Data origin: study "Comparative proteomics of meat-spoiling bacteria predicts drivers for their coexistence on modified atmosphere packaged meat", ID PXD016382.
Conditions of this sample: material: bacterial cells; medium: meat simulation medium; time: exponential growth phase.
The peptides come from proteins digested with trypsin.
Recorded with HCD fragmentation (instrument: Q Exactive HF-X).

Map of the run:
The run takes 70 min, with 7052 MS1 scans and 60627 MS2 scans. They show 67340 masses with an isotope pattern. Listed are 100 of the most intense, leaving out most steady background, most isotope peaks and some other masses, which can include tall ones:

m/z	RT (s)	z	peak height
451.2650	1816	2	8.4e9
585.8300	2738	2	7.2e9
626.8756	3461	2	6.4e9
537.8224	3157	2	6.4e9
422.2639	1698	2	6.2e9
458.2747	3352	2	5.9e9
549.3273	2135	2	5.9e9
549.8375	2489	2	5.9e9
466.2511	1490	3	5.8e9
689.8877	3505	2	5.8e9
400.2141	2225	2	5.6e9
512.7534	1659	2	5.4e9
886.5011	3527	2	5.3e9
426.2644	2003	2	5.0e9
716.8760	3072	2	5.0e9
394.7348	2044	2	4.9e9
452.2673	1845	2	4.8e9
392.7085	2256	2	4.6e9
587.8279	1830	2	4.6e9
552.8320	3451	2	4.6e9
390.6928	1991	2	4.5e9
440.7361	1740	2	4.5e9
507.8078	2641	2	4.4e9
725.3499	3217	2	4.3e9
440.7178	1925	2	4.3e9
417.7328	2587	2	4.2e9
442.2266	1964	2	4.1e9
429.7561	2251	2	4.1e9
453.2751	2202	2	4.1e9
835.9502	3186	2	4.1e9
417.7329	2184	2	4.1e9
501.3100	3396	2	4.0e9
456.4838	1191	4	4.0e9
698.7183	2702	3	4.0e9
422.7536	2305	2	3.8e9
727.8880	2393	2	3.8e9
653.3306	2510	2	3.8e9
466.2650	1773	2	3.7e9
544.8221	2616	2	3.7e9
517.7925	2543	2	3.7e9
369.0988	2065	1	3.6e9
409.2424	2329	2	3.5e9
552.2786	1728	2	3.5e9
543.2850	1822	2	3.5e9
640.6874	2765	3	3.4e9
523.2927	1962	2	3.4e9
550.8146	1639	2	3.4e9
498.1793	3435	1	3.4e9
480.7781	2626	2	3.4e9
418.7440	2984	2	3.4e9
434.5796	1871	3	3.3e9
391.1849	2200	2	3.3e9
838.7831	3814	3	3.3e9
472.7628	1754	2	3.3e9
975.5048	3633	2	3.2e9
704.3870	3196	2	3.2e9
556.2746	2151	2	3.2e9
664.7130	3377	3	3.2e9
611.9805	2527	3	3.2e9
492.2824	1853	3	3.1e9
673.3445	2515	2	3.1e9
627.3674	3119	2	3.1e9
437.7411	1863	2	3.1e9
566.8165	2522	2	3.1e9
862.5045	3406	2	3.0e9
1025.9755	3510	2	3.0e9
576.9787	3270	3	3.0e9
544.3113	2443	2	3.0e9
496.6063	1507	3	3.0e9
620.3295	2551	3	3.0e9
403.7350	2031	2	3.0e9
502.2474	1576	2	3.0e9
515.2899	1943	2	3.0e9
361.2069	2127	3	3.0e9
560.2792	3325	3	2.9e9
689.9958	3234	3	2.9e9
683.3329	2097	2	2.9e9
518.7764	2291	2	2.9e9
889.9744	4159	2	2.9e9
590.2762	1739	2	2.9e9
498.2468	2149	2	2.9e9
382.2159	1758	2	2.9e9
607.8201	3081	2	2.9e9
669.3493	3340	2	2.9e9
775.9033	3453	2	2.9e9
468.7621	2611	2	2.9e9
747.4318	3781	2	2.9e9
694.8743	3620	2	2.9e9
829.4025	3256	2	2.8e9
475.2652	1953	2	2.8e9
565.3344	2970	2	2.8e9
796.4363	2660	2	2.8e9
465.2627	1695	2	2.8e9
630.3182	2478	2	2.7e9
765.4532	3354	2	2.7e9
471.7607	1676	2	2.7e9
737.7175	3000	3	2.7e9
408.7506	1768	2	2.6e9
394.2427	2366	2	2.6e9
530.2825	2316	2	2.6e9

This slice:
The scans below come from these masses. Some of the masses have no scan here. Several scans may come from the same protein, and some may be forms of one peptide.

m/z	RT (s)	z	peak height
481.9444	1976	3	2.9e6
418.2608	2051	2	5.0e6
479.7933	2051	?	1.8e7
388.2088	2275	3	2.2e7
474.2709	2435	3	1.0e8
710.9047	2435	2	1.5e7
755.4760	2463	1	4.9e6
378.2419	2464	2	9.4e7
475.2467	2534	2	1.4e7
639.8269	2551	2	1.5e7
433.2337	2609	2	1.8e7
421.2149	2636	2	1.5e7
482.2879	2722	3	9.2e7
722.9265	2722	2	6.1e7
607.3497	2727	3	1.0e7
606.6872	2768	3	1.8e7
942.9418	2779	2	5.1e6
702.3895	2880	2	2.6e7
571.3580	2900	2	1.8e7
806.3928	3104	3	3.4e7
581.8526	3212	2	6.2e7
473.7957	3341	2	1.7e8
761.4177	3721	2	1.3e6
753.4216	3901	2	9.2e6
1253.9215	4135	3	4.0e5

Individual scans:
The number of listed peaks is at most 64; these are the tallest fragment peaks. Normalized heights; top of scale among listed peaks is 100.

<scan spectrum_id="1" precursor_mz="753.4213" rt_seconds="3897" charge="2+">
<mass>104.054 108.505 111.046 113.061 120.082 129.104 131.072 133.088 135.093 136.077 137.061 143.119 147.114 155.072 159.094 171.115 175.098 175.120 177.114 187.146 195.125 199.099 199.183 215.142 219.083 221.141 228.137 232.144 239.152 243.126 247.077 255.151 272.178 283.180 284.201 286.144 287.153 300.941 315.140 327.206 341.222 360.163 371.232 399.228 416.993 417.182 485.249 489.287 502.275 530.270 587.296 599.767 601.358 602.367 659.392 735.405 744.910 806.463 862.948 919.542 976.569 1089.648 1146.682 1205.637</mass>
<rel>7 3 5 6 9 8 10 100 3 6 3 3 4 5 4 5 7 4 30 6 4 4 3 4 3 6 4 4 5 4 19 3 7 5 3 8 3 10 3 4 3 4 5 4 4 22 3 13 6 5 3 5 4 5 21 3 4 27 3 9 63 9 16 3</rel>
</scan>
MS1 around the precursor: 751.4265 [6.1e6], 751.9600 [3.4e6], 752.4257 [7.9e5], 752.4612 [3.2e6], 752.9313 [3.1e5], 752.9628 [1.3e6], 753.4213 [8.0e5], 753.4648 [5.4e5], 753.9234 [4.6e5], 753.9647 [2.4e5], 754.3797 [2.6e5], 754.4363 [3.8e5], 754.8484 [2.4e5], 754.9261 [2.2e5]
Candidate: MDIGIGLFGLGTVGR, near certain
From: Homoserine dehydrogenase (KII88_07865, A0AB35G0H6)
Assignments:
y1: 175.120
y2: 232.144
y5: 489.287
y6: 602.367
y7: 659.392
y8: 806.463
y9: 919.542
y10: 976.569
y11: 1089.648
y12: 1146.682
b2: 247.077
b3: 360.163
b4: 417.182
b5: 530.270
b6: 587.296
a2: 219.083
a5: 502.275
p-NH3++: 744.910
int(IG-CO): 143.119
int(IG): 171.115
int(GIG): 228.137
int(IGI): 284.201
int(DIG): 286.144
int(IGIG): 341.222
int(LGTV): 371.232
int(DIGI): 399.228
M immonium: 104.054
F immonium: 120.082

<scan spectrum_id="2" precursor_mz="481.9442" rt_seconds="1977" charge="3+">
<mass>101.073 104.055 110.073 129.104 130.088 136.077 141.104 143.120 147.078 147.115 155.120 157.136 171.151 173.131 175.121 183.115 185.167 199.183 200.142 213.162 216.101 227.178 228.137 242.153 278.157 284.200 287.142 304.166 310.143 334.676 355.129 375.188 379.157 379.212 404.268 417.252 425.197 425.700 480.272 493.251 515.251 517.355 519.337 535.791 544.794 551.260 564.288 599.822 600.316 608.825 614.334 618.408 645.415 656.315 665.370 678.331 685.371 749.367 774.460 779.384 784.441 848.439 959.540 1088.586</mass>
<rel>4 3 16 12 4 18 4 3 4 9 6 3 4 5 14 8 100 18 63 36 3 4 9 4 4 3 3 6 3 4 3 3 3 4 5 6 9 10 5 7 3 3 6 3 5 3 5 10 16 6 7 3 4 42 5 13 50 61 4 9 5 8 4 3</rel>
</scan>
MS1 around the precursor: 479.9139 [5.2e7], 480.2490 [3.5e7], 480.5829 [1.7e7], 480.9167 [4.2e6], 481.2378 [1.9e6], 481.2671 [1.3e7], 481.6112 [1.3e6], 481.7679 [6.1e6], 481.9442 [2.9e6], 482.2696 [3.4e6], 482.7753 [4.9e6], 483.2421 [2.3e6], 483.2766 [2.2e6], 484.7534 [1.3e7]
Candidate: ILQENAEQITKR selected as M+1, near certain
From: Homoserine dehydrogenase (KII88_07865, A0AB35G0H6)
Assignments:
y1: 175.121
y3: 404.268
y4: 517.355
y5: 645.415
y6: 774.460
y8: 959.540
y8++: 480.272
y9: 1088.586
y9++: 544.794
y10++: 608.825
y11++: 665.370
b2: 227.178
y9-H2O++: 535.791
y10-H2O++: 599.822
y10-NH3++: 600.316
a2: 199.183
Q immonium: 101.073

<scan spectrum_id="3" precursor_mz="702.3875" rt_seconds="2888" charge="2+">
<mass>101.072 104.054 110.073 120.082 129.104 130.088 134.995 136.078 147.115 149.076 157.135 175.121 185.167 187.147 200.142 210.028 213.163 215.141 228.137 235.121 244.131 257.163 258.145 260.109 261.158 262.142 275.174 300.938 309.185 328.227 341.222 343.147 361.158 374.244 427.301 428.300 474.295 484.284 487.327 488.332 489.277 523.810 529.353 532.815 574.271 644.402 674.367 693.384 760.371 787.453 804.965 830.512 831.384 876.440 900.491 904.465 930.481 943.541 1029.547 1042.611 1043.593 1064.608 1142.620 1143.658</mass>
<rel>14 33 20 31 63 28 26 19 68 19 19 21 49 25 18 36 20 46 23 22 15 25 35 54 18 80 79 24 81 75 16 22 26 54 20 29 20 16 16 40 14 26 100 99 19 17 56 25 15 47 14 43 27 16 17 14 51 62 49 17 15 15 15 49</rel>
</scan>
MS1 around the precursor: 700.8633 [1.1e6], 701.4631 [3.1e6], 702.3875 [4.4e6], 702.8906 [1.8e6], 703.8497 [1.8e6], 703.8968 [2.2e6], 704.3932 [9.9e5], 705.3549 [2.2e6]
Candidate: (pyro)-QEVPHSVAVVIDK, near certain
From: GTPase Era (era, A0AB35G197)
Assignments:
y1: 147.115
y2: 262.142
y4: 474.295
y6: 644.402
y8: 830.512
y9++: 484.284
y10: 1064.608
y10++: 532.815
b5: 574.271
b7: 760.371
b9: 930.481
b10: 1029.547
b11: 1142.620
y1-H2O: 129.104
y1-NH3: 130.088
y2-H2O: 244.131
y10-H2O++: 523.810
p-H2O++: 693.384
int(SVA): 258.145
Q immonium: 101.072
H immonium: 110.073
Probably co-isolated: MQTVGVIGTGNIGR [z=2] - y1 175.121, b2 260.109, b3 361.158, y7 674.367, y8 787.453, y10 943.541, y11 1042.611, y12 1143.658

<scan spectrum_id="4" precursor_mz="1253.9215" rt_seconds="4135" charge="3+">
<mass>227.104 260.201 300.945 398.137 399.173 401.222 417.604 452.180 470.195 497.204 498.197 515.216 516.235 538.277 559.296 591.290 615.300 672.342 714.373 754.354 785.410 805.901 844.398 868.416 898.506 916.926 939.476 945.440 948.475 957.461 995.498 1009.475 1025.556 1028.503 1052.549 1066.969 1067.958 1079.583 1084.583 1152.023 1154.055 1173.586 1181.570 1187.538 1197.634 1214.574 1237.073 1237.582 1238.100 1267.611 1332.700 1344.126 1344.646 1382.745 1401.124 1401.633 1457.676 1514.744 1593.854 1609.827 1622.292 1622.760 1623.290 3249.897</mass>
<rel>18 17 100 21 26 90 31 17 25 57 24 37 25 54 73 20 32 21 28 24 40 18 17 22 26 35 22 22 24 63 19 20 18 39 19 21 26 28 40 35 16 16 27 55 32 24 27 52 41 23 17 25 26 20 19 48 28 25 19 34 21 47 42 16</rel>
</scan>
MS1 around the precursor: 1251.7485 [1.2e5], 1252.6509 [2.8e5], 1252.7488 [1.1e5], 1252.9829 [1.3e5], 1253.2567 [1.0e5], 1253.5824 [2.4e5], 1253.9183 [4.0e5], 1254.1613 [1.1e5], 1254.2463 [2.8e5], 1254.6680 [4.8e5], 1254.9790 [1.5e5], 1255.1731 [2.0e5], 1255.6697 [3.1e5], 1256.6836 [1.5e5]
Candidate: EGDNVSELLDN(deam)VVAGLDEGPQYFDADQLTDHPER selected as M+1, very likely
From: GTPase Era (era, A0AB35G197)
Assignments:
y3: 401.222
y4: 538.277
y6: 754.354
y8: 995.498
y10: 1181.570
y10++: 591.290
y18++: 1066.969
y20++: 1152.023
y21++: 1187.538
y22++: 1237.073
y24++: 1344.126
y25++: 1401.633
y29++: 1622.760
b5: 515.216
b9: 957.461
b4-H2O: 398.137
b5-H2O: 497.204
y22++ iso1: 1237.582

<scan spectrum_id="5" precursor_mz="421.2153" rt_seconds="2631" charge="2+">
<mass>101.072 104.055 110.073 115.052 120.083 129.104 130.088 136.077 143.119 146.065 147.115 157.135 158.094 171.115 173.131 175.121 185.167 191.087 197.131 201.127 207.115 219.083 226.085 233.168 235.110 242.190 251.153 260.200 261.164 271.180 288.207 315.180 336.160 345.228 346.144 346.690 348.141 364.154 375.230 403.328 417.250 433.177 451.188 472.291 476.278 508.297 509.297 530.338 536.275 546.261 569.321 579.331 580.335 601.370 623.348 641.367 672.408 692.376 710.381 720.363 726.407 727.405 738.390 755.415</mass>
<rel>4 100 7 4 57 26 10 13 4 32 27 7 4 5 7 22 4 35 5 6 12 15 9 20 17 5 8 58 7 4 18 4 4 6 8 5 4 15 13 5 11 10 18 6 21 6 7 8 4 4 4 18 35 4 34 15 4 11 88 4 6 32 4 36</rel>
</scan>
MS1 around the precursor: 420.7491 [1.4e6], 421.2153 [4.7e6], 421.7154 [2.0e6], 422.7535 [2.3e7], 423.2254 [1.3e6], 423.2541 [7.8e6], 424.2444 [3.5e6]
Candidate: MSFTDLK, near certain
From: Homoserine dehydrogenase (KII88_07865, A0AB35G0H6)
Assignments:
y1: 147.115
y2: 260.200
y3: 375.230
y4: 476.278
y5: 623.348
y6: 710.381
b2: 219.083
y1-H2O: 129.104
y1-NH3: 130.088
y2-H2O: 242.190
y6-H2O: 692.376
y6-H2O++: 346.690
b3-H2O: 348.141
a2: 191.087
int(SF-CO): 207.115
int(SF): 235.110
int(SFT): 336.160
int(FTD-H2O): 346.144
int(FTD): 364.154
int(SFTD): 451.188
M immonium: 104.055
F immonium: 120.083
Probably co-isolated: IFAYGIR [z=2] - y1 175.121, b2 261.164, y2 288.207, y3 345.228, y4 508.297, y5 579.331, y6 726.407

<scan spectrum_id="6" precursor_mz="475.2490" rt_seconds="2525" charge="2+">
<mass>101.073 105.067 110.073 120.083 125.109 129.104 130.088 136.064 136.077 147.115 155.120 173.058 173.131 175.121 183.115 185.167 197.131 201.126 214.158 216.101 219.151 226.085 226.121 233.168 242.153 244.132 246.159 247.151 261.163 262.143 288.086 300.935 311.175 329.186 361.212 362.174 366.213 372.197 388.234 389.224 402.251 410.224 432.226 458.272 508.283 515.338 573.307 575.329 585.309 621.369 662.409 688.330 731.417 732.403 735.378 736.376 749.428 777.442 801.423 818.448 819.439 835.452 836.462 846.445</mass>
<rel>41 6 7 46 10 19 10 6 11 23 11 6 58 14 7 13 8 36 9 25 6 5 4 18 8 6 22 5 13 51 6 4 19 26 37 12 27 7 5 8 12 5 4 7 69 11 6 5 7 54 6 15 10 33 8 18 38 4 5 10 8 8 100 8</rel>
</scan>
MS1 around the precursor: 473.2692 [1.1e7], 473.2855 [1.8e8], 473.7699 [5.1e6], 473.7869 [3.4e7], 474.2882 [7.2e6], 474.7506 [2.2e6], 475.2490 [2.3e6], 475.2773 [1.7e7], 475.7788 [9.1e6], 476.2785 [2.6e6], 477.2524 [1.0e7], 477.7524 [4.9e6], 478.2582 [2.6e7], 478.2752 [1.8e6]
Candidate: GDDFIINR, very likely
From: GTPase Era (era, A0AB35G197)
Assignments:
y1: 175.121
y3: 402.251
y4: 515.338
y5: 662.409
y6: 777.442
y6++: 389.224
b2: 173.058
b3: 288.086
F immonium: 120.083

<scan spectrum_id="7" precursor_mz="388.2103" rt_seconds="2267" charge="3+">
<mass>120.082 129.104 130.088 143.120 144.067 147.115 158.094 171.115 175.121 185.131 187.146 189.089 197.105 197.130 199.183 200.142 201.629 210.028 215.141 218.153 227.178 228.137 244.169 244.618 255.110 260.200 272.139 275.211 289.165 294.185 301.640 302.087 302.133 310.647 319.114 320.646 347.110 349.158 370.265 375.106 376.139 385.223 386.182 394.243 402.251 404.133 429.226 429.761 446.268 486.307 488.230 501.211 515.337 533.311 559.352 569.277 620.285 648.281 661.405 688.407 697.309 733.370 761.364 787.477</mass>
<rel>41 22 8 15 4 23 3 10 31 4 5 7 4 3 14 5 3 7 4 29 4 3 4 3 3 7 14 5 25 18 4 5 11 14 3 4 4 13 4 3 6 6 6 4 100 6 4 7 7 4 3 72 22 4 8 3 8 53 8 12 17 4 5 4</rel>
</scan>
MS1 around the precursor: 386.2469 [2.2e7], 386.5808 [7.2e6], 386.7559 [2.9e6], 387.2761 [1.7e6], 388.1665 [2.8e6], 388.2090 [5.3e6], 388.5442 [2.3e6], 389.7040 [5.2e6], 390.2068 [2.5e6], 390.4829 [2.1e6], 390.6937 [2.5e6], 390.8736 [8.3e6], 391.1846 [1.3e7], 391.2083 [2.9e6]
Compared with scan 6, this peptide measures about 213.13 Da heavier. Recurring here: scan 6's y1, y3 and y4. Shifted by that mass: scan 6's b2 to 386.182 (b4 here), b3 to 501.211 (b5 here).
Candidate: GRGDDFIINR, near certain
From: GTPase Era (era, A0AB35G197)
Assignments:
y1: 175.121
y2: 289.165
y3: 402.251
y3++: 201.629
y4: 515.337
b4: 386.182
b5: 501.211
b6: 648.281
b7: 761.364
y1-NH3: 158.094
y2-NH3: 272.139
y3-NH3: 385.223
b2-NH3: 197.105
a6: 620.285
a7: 733.370
int(II-CO): 199.183
int(IN-CO): 200.142
int(II): 227.178
int(IN): 228.137
F immonium: 120.082

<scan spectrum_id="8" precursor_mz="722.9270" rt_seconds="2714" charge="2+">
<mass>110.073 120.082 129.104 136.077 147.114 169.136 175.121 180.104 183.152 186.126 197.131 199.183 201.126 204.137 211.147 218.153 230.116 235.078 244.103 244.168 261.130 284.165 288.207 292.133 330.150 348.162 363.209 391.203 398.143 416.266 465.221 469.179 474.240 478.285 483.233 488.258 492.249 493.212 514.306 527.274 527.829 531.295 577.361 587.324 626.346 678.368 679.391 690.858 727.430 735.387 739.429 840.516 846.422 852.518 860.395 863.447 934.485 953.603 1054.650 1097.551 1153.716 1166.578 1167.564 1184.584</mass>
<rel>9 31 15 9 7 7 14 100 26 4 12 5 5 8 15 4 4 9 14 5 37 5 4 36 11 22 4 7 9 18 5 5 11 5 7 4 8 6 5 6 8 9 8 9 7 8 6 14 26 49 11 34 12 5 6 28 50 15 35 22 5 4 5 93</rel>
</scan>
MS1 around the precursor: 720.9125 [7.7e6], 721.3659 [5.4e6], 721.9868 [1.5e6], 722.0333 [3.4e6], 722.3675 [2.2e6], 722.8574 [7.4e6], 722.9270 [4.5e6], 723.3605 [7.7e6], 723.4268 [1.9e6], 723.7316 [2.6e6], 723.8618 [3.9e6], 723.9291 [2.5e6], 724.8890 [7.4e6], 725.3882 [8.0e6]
Candidate: SGFVTIIGRPNVGK, near certain
From: GTPase Era (era, A0AB35G197)
Assignments:
y1: 147.114
y2: 204.137
y5: 514.306
y7: 727.430
y8: 840.516
y9: 953.603
y10: 1054.650
y10++: 527.829
y11: 1153.716
y11++: 577.361
b3: 292.133
b4: 391.203
b5: 492.249
y1-H2O: 129.104
y2-H2O: 186.126
b5-H2O: 474.240
b6-H2O: 587.324
a4: 363.209
F immonium: 120.082
Probably co-isolated: IM(ox)SYAQGFDQLR [z=2] - y1 175.121, b2 261.130, y2 288.207, b3 348.162, y3 416.266, y4 531.295, y5 678.368, y6 735.387, y7 863.447, y8 934.485, y9 1097.551, y10 1184.584

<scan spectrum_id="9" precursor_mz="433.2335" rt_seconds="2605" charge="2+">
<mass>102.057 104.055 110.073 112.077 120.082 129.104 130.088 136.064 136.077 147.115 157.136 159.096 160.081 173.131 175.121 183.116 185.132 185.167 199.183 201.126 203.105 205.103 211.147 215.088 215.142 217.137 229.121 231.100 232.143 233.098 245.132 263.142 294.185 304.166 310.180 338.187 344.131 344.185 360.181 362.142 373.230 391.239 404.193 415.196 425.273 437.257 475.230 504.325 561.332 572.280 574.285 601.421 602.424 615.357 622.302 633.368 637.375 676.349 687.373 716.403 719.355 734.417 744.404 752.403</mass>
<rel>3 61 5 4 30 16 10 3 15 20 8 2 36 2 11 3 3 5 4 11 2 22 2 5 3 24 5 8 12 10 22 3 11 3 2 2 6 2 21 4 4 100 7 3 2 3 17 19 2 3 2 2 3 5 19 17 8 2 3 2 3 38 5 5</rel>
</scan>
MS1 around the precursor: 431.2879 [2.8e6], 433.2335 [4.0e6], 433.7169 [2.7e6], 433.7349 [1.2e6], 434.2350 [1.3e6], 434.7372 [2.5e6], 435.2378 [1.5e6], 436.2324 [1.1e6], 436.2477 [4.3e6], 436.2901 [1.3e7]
Candidate: MTEIPFK, near certain
From: GTPase Era (era, A0AB35G197)
Assignments:
y1: 147.115
y2: 294.185
y3: 391.239
y4: 504.325
y5: 633.368
y6: 734.417
b2: 233.098
b3: 362.142
b4: 475.230
b5: 572.280
b6: 719.355
y1-H2O: 129.104
y1-NH3: 130.088
y3-H2O: 373.230
y5-H2O: 615.357
y6-H2O: 716.403
b2-H2O: 215.088
b3-H2O: 344.131
a2: 205.103
int(TE-CO): 203.105
int(IP): 211.147
int(PF-CO): 217.137
int(TE): 231.100
int(PF): 245.132
int(TEI): 344.185
E immonium: 102.057
M immonium: 104.055
F immonium: 120.082

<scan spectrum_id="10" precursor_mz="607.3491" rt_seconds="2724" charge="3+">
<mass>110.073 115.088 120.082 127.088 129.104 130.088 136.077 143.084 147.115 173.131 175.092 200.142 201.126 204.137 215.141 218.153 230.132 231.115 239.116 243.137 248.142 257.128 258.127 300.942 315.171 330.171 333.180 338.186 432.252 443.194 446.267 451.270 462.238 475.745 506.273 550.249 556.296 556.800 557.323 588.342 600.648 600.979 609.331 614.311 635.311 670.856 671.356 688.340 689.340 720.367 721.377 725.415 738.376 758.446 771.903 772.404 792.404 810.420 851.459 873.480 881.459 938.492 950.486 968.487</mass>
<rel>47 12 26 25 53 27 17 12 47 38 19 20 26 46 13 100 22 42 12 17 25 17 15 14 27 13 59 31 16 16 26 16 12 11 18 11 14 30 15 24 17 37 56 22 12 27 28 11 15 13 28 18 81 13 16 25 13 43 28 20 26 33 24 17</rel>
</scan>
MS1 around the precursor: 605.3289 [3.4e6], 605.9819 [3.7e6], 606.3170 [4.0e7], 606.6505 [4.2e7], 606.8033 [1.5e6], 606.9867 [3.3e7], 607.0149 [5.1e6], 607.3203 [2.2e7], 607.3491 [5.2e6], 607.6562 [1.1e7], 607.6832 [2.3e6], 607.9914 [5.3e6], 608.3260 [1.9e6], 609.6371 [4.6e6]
Candidate: AANLLTTHQGIAAPELAK selected as M+1, likely
From: Rrf2 family transcriptional regulator (KII88_00280, A0AB35FVV4), if the peptide is right
Assignments:
y1: 147.115
y2: 218.153
y14++: 725.415
b2: 143.084
b3: 257.128
y1-H2O: 129.104
y1-NH3: 130.088
y2-H2O: 200.142
y2-NH3: 201.126
b3-H2O: 239.116
a2: 115.088
H immonium: 110.073

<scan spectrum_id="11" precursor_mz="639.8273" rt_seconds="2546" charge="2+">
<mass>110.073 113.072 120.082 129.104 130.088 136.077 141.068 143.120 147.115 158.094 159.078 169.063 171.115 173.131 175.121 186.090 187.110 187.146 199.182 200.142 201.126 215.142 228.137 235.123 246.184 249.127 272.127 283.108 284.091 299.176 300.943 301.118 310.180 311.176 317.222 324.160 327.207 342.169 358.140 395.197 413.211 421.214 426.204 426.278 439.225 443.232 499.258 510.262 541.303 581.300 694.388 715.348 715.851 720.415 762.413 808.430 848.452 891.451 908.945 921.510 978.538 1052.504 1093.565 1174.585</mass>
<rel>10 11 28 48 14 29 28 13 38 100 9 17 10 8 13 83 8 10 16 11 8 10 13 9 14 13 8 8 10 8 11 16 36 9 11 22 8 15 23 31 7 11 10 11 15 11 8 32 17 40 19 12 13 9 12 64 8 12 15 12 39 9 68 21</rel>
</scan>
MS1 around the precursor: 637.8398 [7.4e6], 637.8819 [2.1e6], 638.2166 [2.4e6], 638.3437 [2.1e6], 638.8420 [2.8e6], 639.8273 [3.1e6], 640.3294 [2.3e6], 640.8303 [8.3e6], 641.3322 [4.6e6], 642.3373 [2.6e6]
Candidate: NADGINLAAEYK, near certain
From: Homoserine dehydrogenase (KII88_07865, A0AB35G0H6)
Assignments:
y1: 147.115
y2: 310.180
y3: 439.225
y4: 510.262
y5: 581.300
y6: 694.388
y7: 808.430
y8: 921.510
y9: 978.538
y10: 1093.565
b2: 186.090
b3: 301.118
b4: 358.140
y1-H2O: 129.104
y1-NH3: 130.088
y3-H2O: 421.214
b2-NH3: 169.063
b3-H2O: 283.108
b3-NH3: 284.091
a2: 158.094
int(GI-CO): 143.120
int(GI): 171.115
int(IN-CO): 200.142
int(IN): 228.137
int(AAE): 272.127
int(NLA): 299.176
Y immonium: 136.077

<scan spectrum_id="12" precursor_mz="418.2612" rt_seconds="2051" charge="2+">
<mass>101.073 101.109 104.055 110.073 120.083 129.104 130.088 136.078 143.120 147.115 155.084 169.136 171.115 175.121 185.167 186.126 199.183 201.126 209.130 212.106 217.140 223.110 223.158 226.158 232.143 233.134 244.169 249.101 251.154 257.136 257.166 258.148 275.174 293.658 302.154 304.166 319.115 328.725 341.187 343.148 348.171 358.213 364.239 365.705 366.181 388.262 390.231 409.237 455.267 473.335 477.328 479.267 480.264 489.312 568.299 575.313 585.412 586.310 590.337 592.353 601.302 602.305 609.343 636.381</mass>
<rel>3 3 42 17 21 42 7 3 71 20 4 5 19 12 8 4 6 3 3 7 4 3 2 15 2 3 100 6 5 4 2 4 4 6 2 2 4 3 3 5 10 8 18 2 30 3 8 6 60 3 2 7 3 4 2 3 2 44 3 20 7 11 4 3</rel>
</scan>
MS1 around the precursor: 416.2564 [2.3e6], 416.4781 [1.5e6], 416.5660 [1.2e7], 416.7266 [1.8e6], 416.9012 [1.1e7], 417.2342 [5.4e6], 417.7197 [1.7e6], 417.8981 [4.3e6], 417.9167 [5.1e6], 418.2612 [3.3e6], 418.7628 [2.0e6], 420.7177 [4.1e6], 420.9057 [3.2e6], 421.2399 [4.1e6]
Candidate: LLHIDPK, very likely
From: Rrf2 family transcriptional regulator (KII88_00280, A0AB35FVV4)
Assignments:
y1: 147.115
y2: 244.169
y5: 609.343
b3: 364.239
b4: 477.328
b5: 592.353
y1-H2O: 129.104
y1-NH3: 130.088
y2-H2O: 226.158
y3-H2O: 341.187
a2: 199.183
int(HID): 366.181
int(LHID): 479.267
K immonium: 101.109
H immonium: 110.073

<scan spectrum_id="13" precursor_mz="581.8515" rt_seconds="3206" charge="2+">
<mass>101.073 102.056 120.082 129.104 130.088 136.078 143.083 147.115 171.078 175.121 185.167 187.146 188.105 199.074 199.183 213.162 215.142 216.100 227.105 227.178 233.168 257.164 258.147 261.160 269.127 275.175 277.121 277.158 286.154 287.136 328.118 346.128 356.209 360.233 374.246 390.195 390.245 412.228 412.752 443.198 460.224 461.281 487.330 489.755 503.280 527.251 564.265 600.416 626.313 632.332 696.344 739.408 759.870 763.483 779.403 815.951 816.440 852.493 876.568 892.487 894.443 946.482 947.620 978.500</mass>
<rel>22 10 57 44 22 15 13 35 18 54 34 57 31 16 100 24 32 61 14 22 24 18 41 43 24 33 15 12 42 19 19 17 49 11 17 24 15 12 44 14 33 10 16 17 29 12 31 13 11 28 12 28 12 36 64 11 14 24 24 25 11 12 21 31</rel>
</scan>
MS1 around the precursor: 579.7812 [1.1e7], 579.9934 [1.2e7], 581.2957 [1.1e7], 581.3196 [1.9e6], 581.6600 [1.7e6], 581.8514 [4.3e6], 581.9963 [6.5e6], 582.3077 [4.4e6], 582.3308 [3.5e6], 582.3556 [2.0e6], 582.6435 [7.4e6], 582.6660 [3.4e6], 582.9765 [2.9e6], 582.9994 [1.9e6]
Candidate: NTAIYLLINK, near certain
From: GTPase Era (era, A0AB35G197)
Assignments:
y1: 147.115
y2: 261.160
y3: 374.246
y4: 487.330
y5: 600.416
y6: 763.483
y7: 876.568
b2: 216.100
b3: 287.136
y1-H2O: 129.104
y1-NH3: 130.088
b2-NH3: 199.074
b3-H2O: 269.127
a2: 188.105
int(IYL): 390.245
int(AIYL): 461.281
Y immonium: 136.078
Probably co-isolated: IPEGKDVLLFELDQK [z=3] - y2 275.175, y5 632.332, b7 739.408, y6 779.403, b8 852.493, y7 892.487

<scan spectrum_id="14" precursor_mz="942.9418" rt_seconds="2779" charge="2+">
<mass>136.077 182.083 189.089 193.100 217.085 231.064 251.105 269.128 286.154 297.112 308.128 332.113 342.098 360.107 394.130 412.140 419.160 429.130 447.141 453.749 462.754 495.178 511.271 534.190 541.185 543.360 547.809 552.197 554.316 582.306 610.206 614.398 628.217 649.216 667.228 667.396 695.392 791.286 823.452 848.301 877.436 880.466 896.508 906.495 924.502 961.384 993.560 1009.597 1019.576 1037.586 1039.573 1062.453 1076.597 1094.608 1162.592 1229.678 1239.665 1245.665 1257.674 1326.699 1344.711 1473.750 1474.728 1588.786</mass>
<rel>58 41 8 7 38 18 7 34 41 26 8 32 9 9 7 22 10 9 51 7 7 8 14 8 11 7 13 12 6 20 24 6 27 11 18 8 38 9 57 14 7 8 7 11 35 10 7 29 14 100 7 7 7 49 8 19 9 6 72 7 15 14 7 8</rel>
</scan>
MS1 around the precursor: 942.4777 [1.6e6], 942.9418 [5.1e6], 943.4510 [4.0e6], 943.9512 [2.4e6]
Candidate: ERPQALQTLGYSEDDY, very likely
From: GTPase Era (era, A0AB35G197)
Assignments:
y1: 182.083
y2: 297.112
y3: 412.140
y4: 541.185
y5: 628.217
y6: 791.286
y7: 848.301
y8: 961.384
b2: 286.154
b4: 511.271
b5: 582.306
b6: 695.392
b7: 823.452
b8: 924.502
b8++: 462.754
b9: 1037.586
b10: 1094.608
b10++: 547.809
b11: 1257.674
b12: 1344.711
b13: 1473.750
b14: 1588.786
y3-H2O: 394.130
y5-H2O: 610.206
b2-NH3: 269.128
b8-H2O: 906.495
b8-H2O++: 453.749
b9-H2O: 1019.576
b10-H2O: 1076.597
b11-H2O: 1239.665
b12-H2O: 1326.699
a5: 554.316
a6: 667.396
a8: 896.508
a9: 1009.597
a11: 1229.678
int(SE-CO): 189.089
int(SE): 217.085
int(DD): 231.064
int(YS): 251.105
int(GYS): 308.128
int(SED): 332.113
int(EDD-H2O): 342.098
int(EDD): 360.107
int(SEDD): 447.141
int(YSED): 495.178
Y immonium: 136.077

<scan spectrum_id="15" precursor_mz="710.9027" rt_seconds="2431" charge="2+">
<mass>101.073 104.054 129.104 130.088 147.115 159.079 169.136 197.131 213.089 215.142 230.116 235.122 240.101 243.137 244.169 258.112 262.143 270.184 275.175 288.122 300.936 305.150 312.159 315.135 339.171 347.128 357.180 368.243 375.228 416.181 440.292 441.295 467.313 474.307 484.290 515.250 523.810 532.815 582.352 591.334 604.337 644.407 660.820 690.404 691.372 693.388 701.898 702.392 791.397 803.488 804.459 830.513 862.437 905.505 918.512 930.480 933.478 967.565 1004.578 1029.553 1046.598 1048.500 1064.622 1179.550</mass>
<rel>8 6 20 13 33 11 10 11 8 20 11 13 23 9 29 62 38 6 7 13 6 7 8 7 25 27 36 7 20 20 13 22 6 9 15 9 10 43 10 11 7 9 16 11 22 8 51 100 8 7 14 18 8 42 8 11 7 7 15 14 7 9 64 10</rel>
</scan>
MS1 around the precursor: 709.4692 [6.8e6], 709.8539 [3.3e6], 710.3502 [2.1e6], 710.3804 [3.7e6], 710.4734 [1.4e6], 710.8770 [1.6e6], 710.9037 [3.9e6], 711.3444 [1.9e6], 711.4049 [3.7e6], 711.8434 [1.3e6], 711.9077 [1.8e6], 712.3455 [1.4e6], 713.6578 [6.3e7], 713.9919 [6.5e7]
Against scan 3, the neutral mass is about 17.03 Da heavier. The peaks in common include scan 3's y1, y2, y6, y8, y9++, y10 and y10++.
Candidate: QEVPHSVAVVIDK, near certain
From: GTPase Era (era, A0AB35G197)
Assignments:
y1: 147.115
y2: 262.143
y3: 375.228
y6: 644.407
y8: 830.513
y9: 967.565
y9++: 484.290
y10: 1064.622
y10++: 532.815
y11++: 582.352
b2: 258.112
b3: 357.180
y1-H2O: 129.104
y1-NH3: 130.088
y10-H2O++: 523.810
b2-H2O: 240.101
b3-H2O: 339.171
b9-NH3: 930.480
b10-NH3: 1029.553
a1: 101.073
a2: 230.116
p-H2O++: 701.898
p-NH3++: 702.392
int(VP-CO): 169.136
int(VP): 197.131
int(PH): 235.122
int(VAV): 270.184
int(PHSVAV): 591.334

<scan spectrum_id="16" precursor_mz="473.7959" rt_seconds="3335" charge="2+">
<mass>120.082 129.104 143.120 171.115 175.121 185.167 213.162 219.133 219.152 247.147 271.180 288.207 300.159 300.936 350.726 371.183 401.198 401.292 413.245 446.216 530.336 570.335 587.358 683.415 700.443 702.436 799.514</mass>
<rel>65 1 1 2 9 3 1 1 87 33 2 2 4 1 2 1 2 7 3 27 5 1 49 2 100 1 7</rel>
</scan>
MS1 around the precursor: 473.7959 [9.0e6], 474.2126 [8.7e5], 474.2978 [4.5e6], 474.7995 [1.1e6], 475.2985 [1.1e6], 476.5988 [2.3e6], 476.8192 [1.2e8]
Candidate: FVIGELIR, near certain
From: GTPase Era (era, A0AB35G197)
Assignments:
y1: 175.121
y2: 288.207
y3: 401.292
y4: 530.336
y5: 587.358
y6: 700.443
y6++: 350.726
y7: 799.514
b2: 247.147
y2-NH3: 271.180
y5-NH3: 570.335
y6-NH3: 683.415
a2: 219.152
int(IG-CO): 143.120
int(IG): 171.115
int(VI-CO): 185.167
int(VI): 213.162
int(IGE): 300.159
int(IGEL): 413.245
F immonium: 120.082

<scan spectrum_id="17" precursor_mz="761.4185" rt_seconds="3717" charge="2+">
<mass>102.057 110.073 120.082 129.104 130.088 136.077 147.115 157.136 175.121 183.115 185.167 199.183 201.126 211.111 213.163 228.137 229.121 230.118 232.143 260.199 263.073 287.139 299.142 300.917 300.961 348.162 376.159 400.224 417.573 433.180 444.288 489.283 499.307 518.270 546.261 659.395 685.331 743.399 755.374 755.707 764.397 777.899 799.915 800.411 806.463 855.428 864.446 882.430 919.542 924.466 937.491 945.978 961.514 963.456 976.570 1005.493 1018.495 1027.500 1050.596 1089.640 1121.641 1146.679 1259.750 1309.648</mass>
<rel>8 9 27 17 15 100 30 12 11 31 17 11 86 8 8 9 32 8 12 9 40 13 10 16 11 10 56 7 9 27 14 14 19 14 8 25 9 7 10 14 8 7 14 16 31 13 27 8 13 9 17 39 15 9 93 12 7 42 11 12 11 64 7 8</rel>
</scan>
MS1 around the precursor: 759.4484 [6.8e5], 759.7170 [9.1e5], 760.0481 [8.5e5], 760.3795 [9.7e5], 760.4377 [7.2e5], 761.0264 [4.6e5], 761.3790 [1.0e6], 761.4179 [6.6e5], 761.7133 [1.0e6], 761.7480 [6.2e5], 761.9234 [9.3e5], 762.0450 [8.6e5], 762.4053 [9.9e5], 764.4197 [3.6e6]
Compared with scan 1, the neutral mass is about 15.99 Da heavier. The peaks in common include scan 1's y1, y2, y5, y7, y8, y9, y10 and y12. Shifted by that mass: scan 1's b2 to 263.073, b3 to 376.159, b4 to 433.180, b5 to 546.261.
Candidate: M(ox)DIGIGLFGLGTVGR, near certain
From: Homoserine dehydrogenase (KII88_07865, A0AB35G0H6)
Assignments:
y1: 175.121
y2: 232.143
y5: 489.283
y7: 659.395
y8: 806.463
y9: 919.542
y10: 976.570
y12: 1146.679
y13: 1259.750
b2: 263.073
b3: 376.159
b4: 433.180
b5: 546.261
a3: 348.162
a5: 518.270
int(GIG): 228.137
F immonium: 120.082

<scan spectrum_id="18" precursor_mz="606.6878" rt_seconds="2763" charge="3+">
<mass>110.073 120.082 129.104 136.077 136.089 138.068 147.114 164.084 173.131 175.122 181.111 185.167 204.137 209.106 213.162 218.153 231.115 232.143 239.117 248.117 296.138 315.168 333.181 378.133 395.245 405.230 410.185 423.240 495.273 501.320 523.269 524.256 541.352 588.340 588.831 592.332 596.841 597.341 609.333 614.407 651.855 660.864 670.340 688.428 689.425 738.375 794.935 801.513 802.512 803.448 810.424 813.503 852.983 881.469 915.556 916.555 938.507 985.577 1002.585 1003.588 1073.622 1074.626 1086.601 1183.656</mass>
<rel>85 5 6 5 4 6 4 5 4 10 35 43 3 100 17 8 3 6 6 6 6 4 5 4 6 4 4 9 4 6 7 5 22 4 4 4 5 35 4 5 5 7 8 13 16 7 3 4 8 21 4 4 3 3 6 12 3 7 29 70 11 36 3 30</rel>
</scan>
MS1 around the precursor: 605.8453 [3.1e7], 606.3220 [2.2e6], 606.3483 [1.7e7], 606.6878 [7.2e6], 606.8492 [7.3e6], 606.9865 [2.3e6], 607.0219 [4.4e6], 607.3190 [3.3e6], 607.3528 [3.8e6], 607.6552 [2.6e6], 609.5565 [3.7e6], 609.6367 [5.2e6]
Candidate: LVALTHPASDAQLNVIR, near certain
From: Homoserine dehydrogenase (KII88_07865, A0AB35G0H6)
Assignments:
y1: 175.122
y4: 501.320
y5: 614.407
y7: 813.503
y10: 1086.601
y11: 1183.656
y11++: 592.332
y12++: 660.864
y15++: 803.448
y16++: 852.983
b2: 213.162
y12-H2O++: 651.855
y15-NH3++: 794.935
a2: 185.167
int(ALTH): 423.240
H immonium: 110.073
Probably co-isolated: HASNLFPIVGR [z=2] - b2 209.106, y2 232.143, b3 296.138, b4 410.185, b5 523.269, y5 541.352, b6 670.340, y7 801.513, y8 915.556, y9 1002.585, y10 1073.622

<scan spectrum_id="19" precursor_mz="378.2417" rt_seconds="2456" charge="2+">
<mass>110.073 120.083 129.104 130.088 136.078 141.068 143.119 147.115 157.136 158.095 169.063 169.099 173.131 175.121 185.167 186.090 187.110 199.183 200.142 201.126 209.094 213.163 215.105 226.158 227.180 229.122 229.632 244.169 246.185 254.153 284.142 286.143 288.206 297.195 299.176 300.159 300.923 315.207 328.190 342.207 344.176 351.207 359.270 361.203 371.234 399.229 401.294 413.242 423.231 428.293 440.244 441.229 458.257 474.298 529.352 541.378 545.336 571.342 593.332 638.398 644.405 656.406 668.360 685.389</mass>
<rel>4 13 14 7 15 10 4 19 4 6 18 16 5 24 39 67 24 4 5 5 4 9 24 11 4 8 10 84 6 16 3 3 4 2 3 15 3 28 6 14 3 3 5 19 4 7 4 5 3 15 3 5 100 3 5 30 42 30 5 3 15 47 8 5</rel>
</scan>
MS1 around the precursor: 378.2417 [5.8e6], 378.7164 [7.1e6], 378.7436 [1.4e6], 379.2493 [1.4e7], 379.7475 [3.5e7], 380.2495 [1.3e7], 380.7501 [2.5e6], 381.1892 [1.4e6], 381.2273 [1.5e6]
Candidate: VDLLAPK, near certain
From: GTPase Era (era, A0AB35G197)
Assignments:
y1: 147.115
y2: 244.169
y3: 315.207
y4: 428.293
y5: 541.378
y6: 656.406
b2: 215.105
b3: 328.190
y1-H2O: 129.104
y1-NH3: 130.088
y2-H2O: 226.158
y3-H2O: 297.195
y6-H2O: 638.398
a2: 187.110
int(DLL): 342.207
int(DLLA): 413.242

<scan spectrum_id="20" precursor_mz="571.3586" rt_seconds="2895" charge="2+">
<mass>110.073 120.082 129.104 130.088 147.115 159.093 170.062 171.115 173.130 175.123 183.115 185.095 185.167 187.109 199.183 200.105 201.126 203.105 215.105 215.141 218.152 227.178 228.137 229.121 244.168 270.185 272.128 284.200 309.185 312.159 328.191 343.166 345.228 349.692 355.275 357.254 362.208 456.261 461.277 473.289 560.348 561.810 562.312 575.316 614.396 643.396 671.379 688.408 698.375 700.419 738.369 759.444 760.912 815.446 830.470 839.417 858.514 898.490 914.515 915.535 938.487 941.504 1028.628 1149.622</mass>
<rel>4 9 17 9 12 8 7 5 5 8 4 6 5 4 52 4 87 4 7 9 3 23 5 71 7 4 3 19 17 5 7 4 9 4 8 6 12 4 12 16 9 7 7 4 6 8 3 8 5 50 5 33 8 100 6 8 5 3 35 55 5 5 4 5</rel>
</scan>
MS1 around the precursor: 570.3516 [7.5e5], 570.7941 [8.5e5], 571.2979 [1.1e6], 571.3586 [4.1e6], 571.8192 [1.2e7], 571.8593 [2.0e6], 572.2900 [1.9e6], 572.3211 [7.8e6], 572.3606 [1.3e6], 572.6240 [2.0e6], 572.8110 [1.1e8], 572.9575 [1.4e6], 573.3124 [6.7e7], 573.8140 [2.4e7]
Candidate: LLGVAQVVGSAK, near certain
From: Homoserine dehydrogenase (KII88_07865, A0AB35G0H6)
Assignments:
y1: 147.115
y2: 218.152
y4: 362.208
y5: 461.277
y6: 560.348
y7: 688.408
y8: 759.444
y9: 858.514
y10: 915.535
y11: 1028.628
b2: 227.178
b3: 284.200
y1-H2O: 129.104
y1-NH3: 130.088
y2-NH3: 201.126
y7-NH3: 671.379
a2: 199.183
int(GVA): 228.137
int(LGV): 270.185
Probably co-isolated: DLVDGAVQGLR [z=2] - y1 175.123, b2 229.121, b3 328.191, y3 345.228, y4 473.289, y6 643.396, y7 700.419, y8 815.446, y9 914.515

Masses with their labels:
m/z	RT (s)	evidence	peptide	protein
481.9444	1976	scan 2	ILQENAEQITKR selected as M+1	Homoserine dehydrogenase (A0AB35G0H6)
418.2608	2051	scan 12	LLHIDPK	Rrf2 family transcriptional regulator (A0AB35FVV4)
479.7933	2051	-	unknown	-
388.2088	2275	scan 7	GRGDDFIINR	era
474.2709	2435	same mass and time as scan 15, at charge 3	QEVPHSVAVVIDK	era
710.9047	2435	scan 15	QEVPHSVAVVIDK	era
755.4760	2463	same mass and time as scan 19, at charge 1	VDLLAPK	era
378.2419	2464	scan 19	VDLLAPK	era
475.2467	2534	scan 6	GDDFIINR	era
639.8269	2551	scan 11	NADGINLAAEYK	Homoserine dehydrogenase (A0AB35G0H6)
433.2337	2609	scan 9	MTEIPFK	era
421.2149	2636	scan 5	MSFTDLK	Homoserine dehydrogenase (A0AB35G0H6)
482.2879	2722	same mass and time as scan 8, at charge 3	SGFVTIIGRPNVGK	era
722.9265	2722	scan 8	SGFVTIIGRPNVGK	era
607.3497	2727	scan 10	AANLLTTHQGIAAPELAK selected as M+1 (uncertain)	Rrf2 family transcriptional regulator (A0AB35FVV4), if the peptide is right
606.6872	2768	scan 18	LVALTHPASDAQLNVIR	Homoserine dehydrogenase (A0AB35G0H6)
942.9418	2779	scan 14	ERPQALQTLGYSEDDY	era
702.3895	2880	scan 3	(pyro)-QEVPHSVAVVIDK	era
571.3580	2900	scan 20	LLGVAQVVGSAK	Homoserine dehydrogenase (A0AB35G0H6)
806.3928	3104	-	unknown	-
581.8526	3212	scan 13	NTAIYLLINK	era
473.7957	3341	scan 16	FVIGELIR	era
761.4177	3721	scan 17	M(ox)DIGIGLFGLGTVGR	Homoserine dehydrogenase (A0AB35G0H6)
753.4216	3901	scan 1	MDIGIGLFGLGTVGR	Homoserine dehydrogenase (A0AB35G0H6)
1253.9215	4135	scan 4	EGDNVSELLDN(deam)VVAGLDEGPQYFDADQLTDHPER selected as M+1	era

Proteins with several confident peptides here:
- Scans 1, 2, 5, 11, 17, 18 and 20: 6 peptides of Homoserine dehydrogenase (KII88_07865, A0AB35G0H6). These scans cover residues 1-15, 20-31, 247-258, 376-382, 393-409 and 414-425 of its 428 residues.
- Scans 3, 4, 6, 7, 8, 9, 13, 14, 15, 16 and 19: 10 peptides of GTPase Era (era, A0AB35G197). These scans cover residues 1-21, 102-111, 117-133, 159-200, 209-221 and 288-303 of its 303 residues.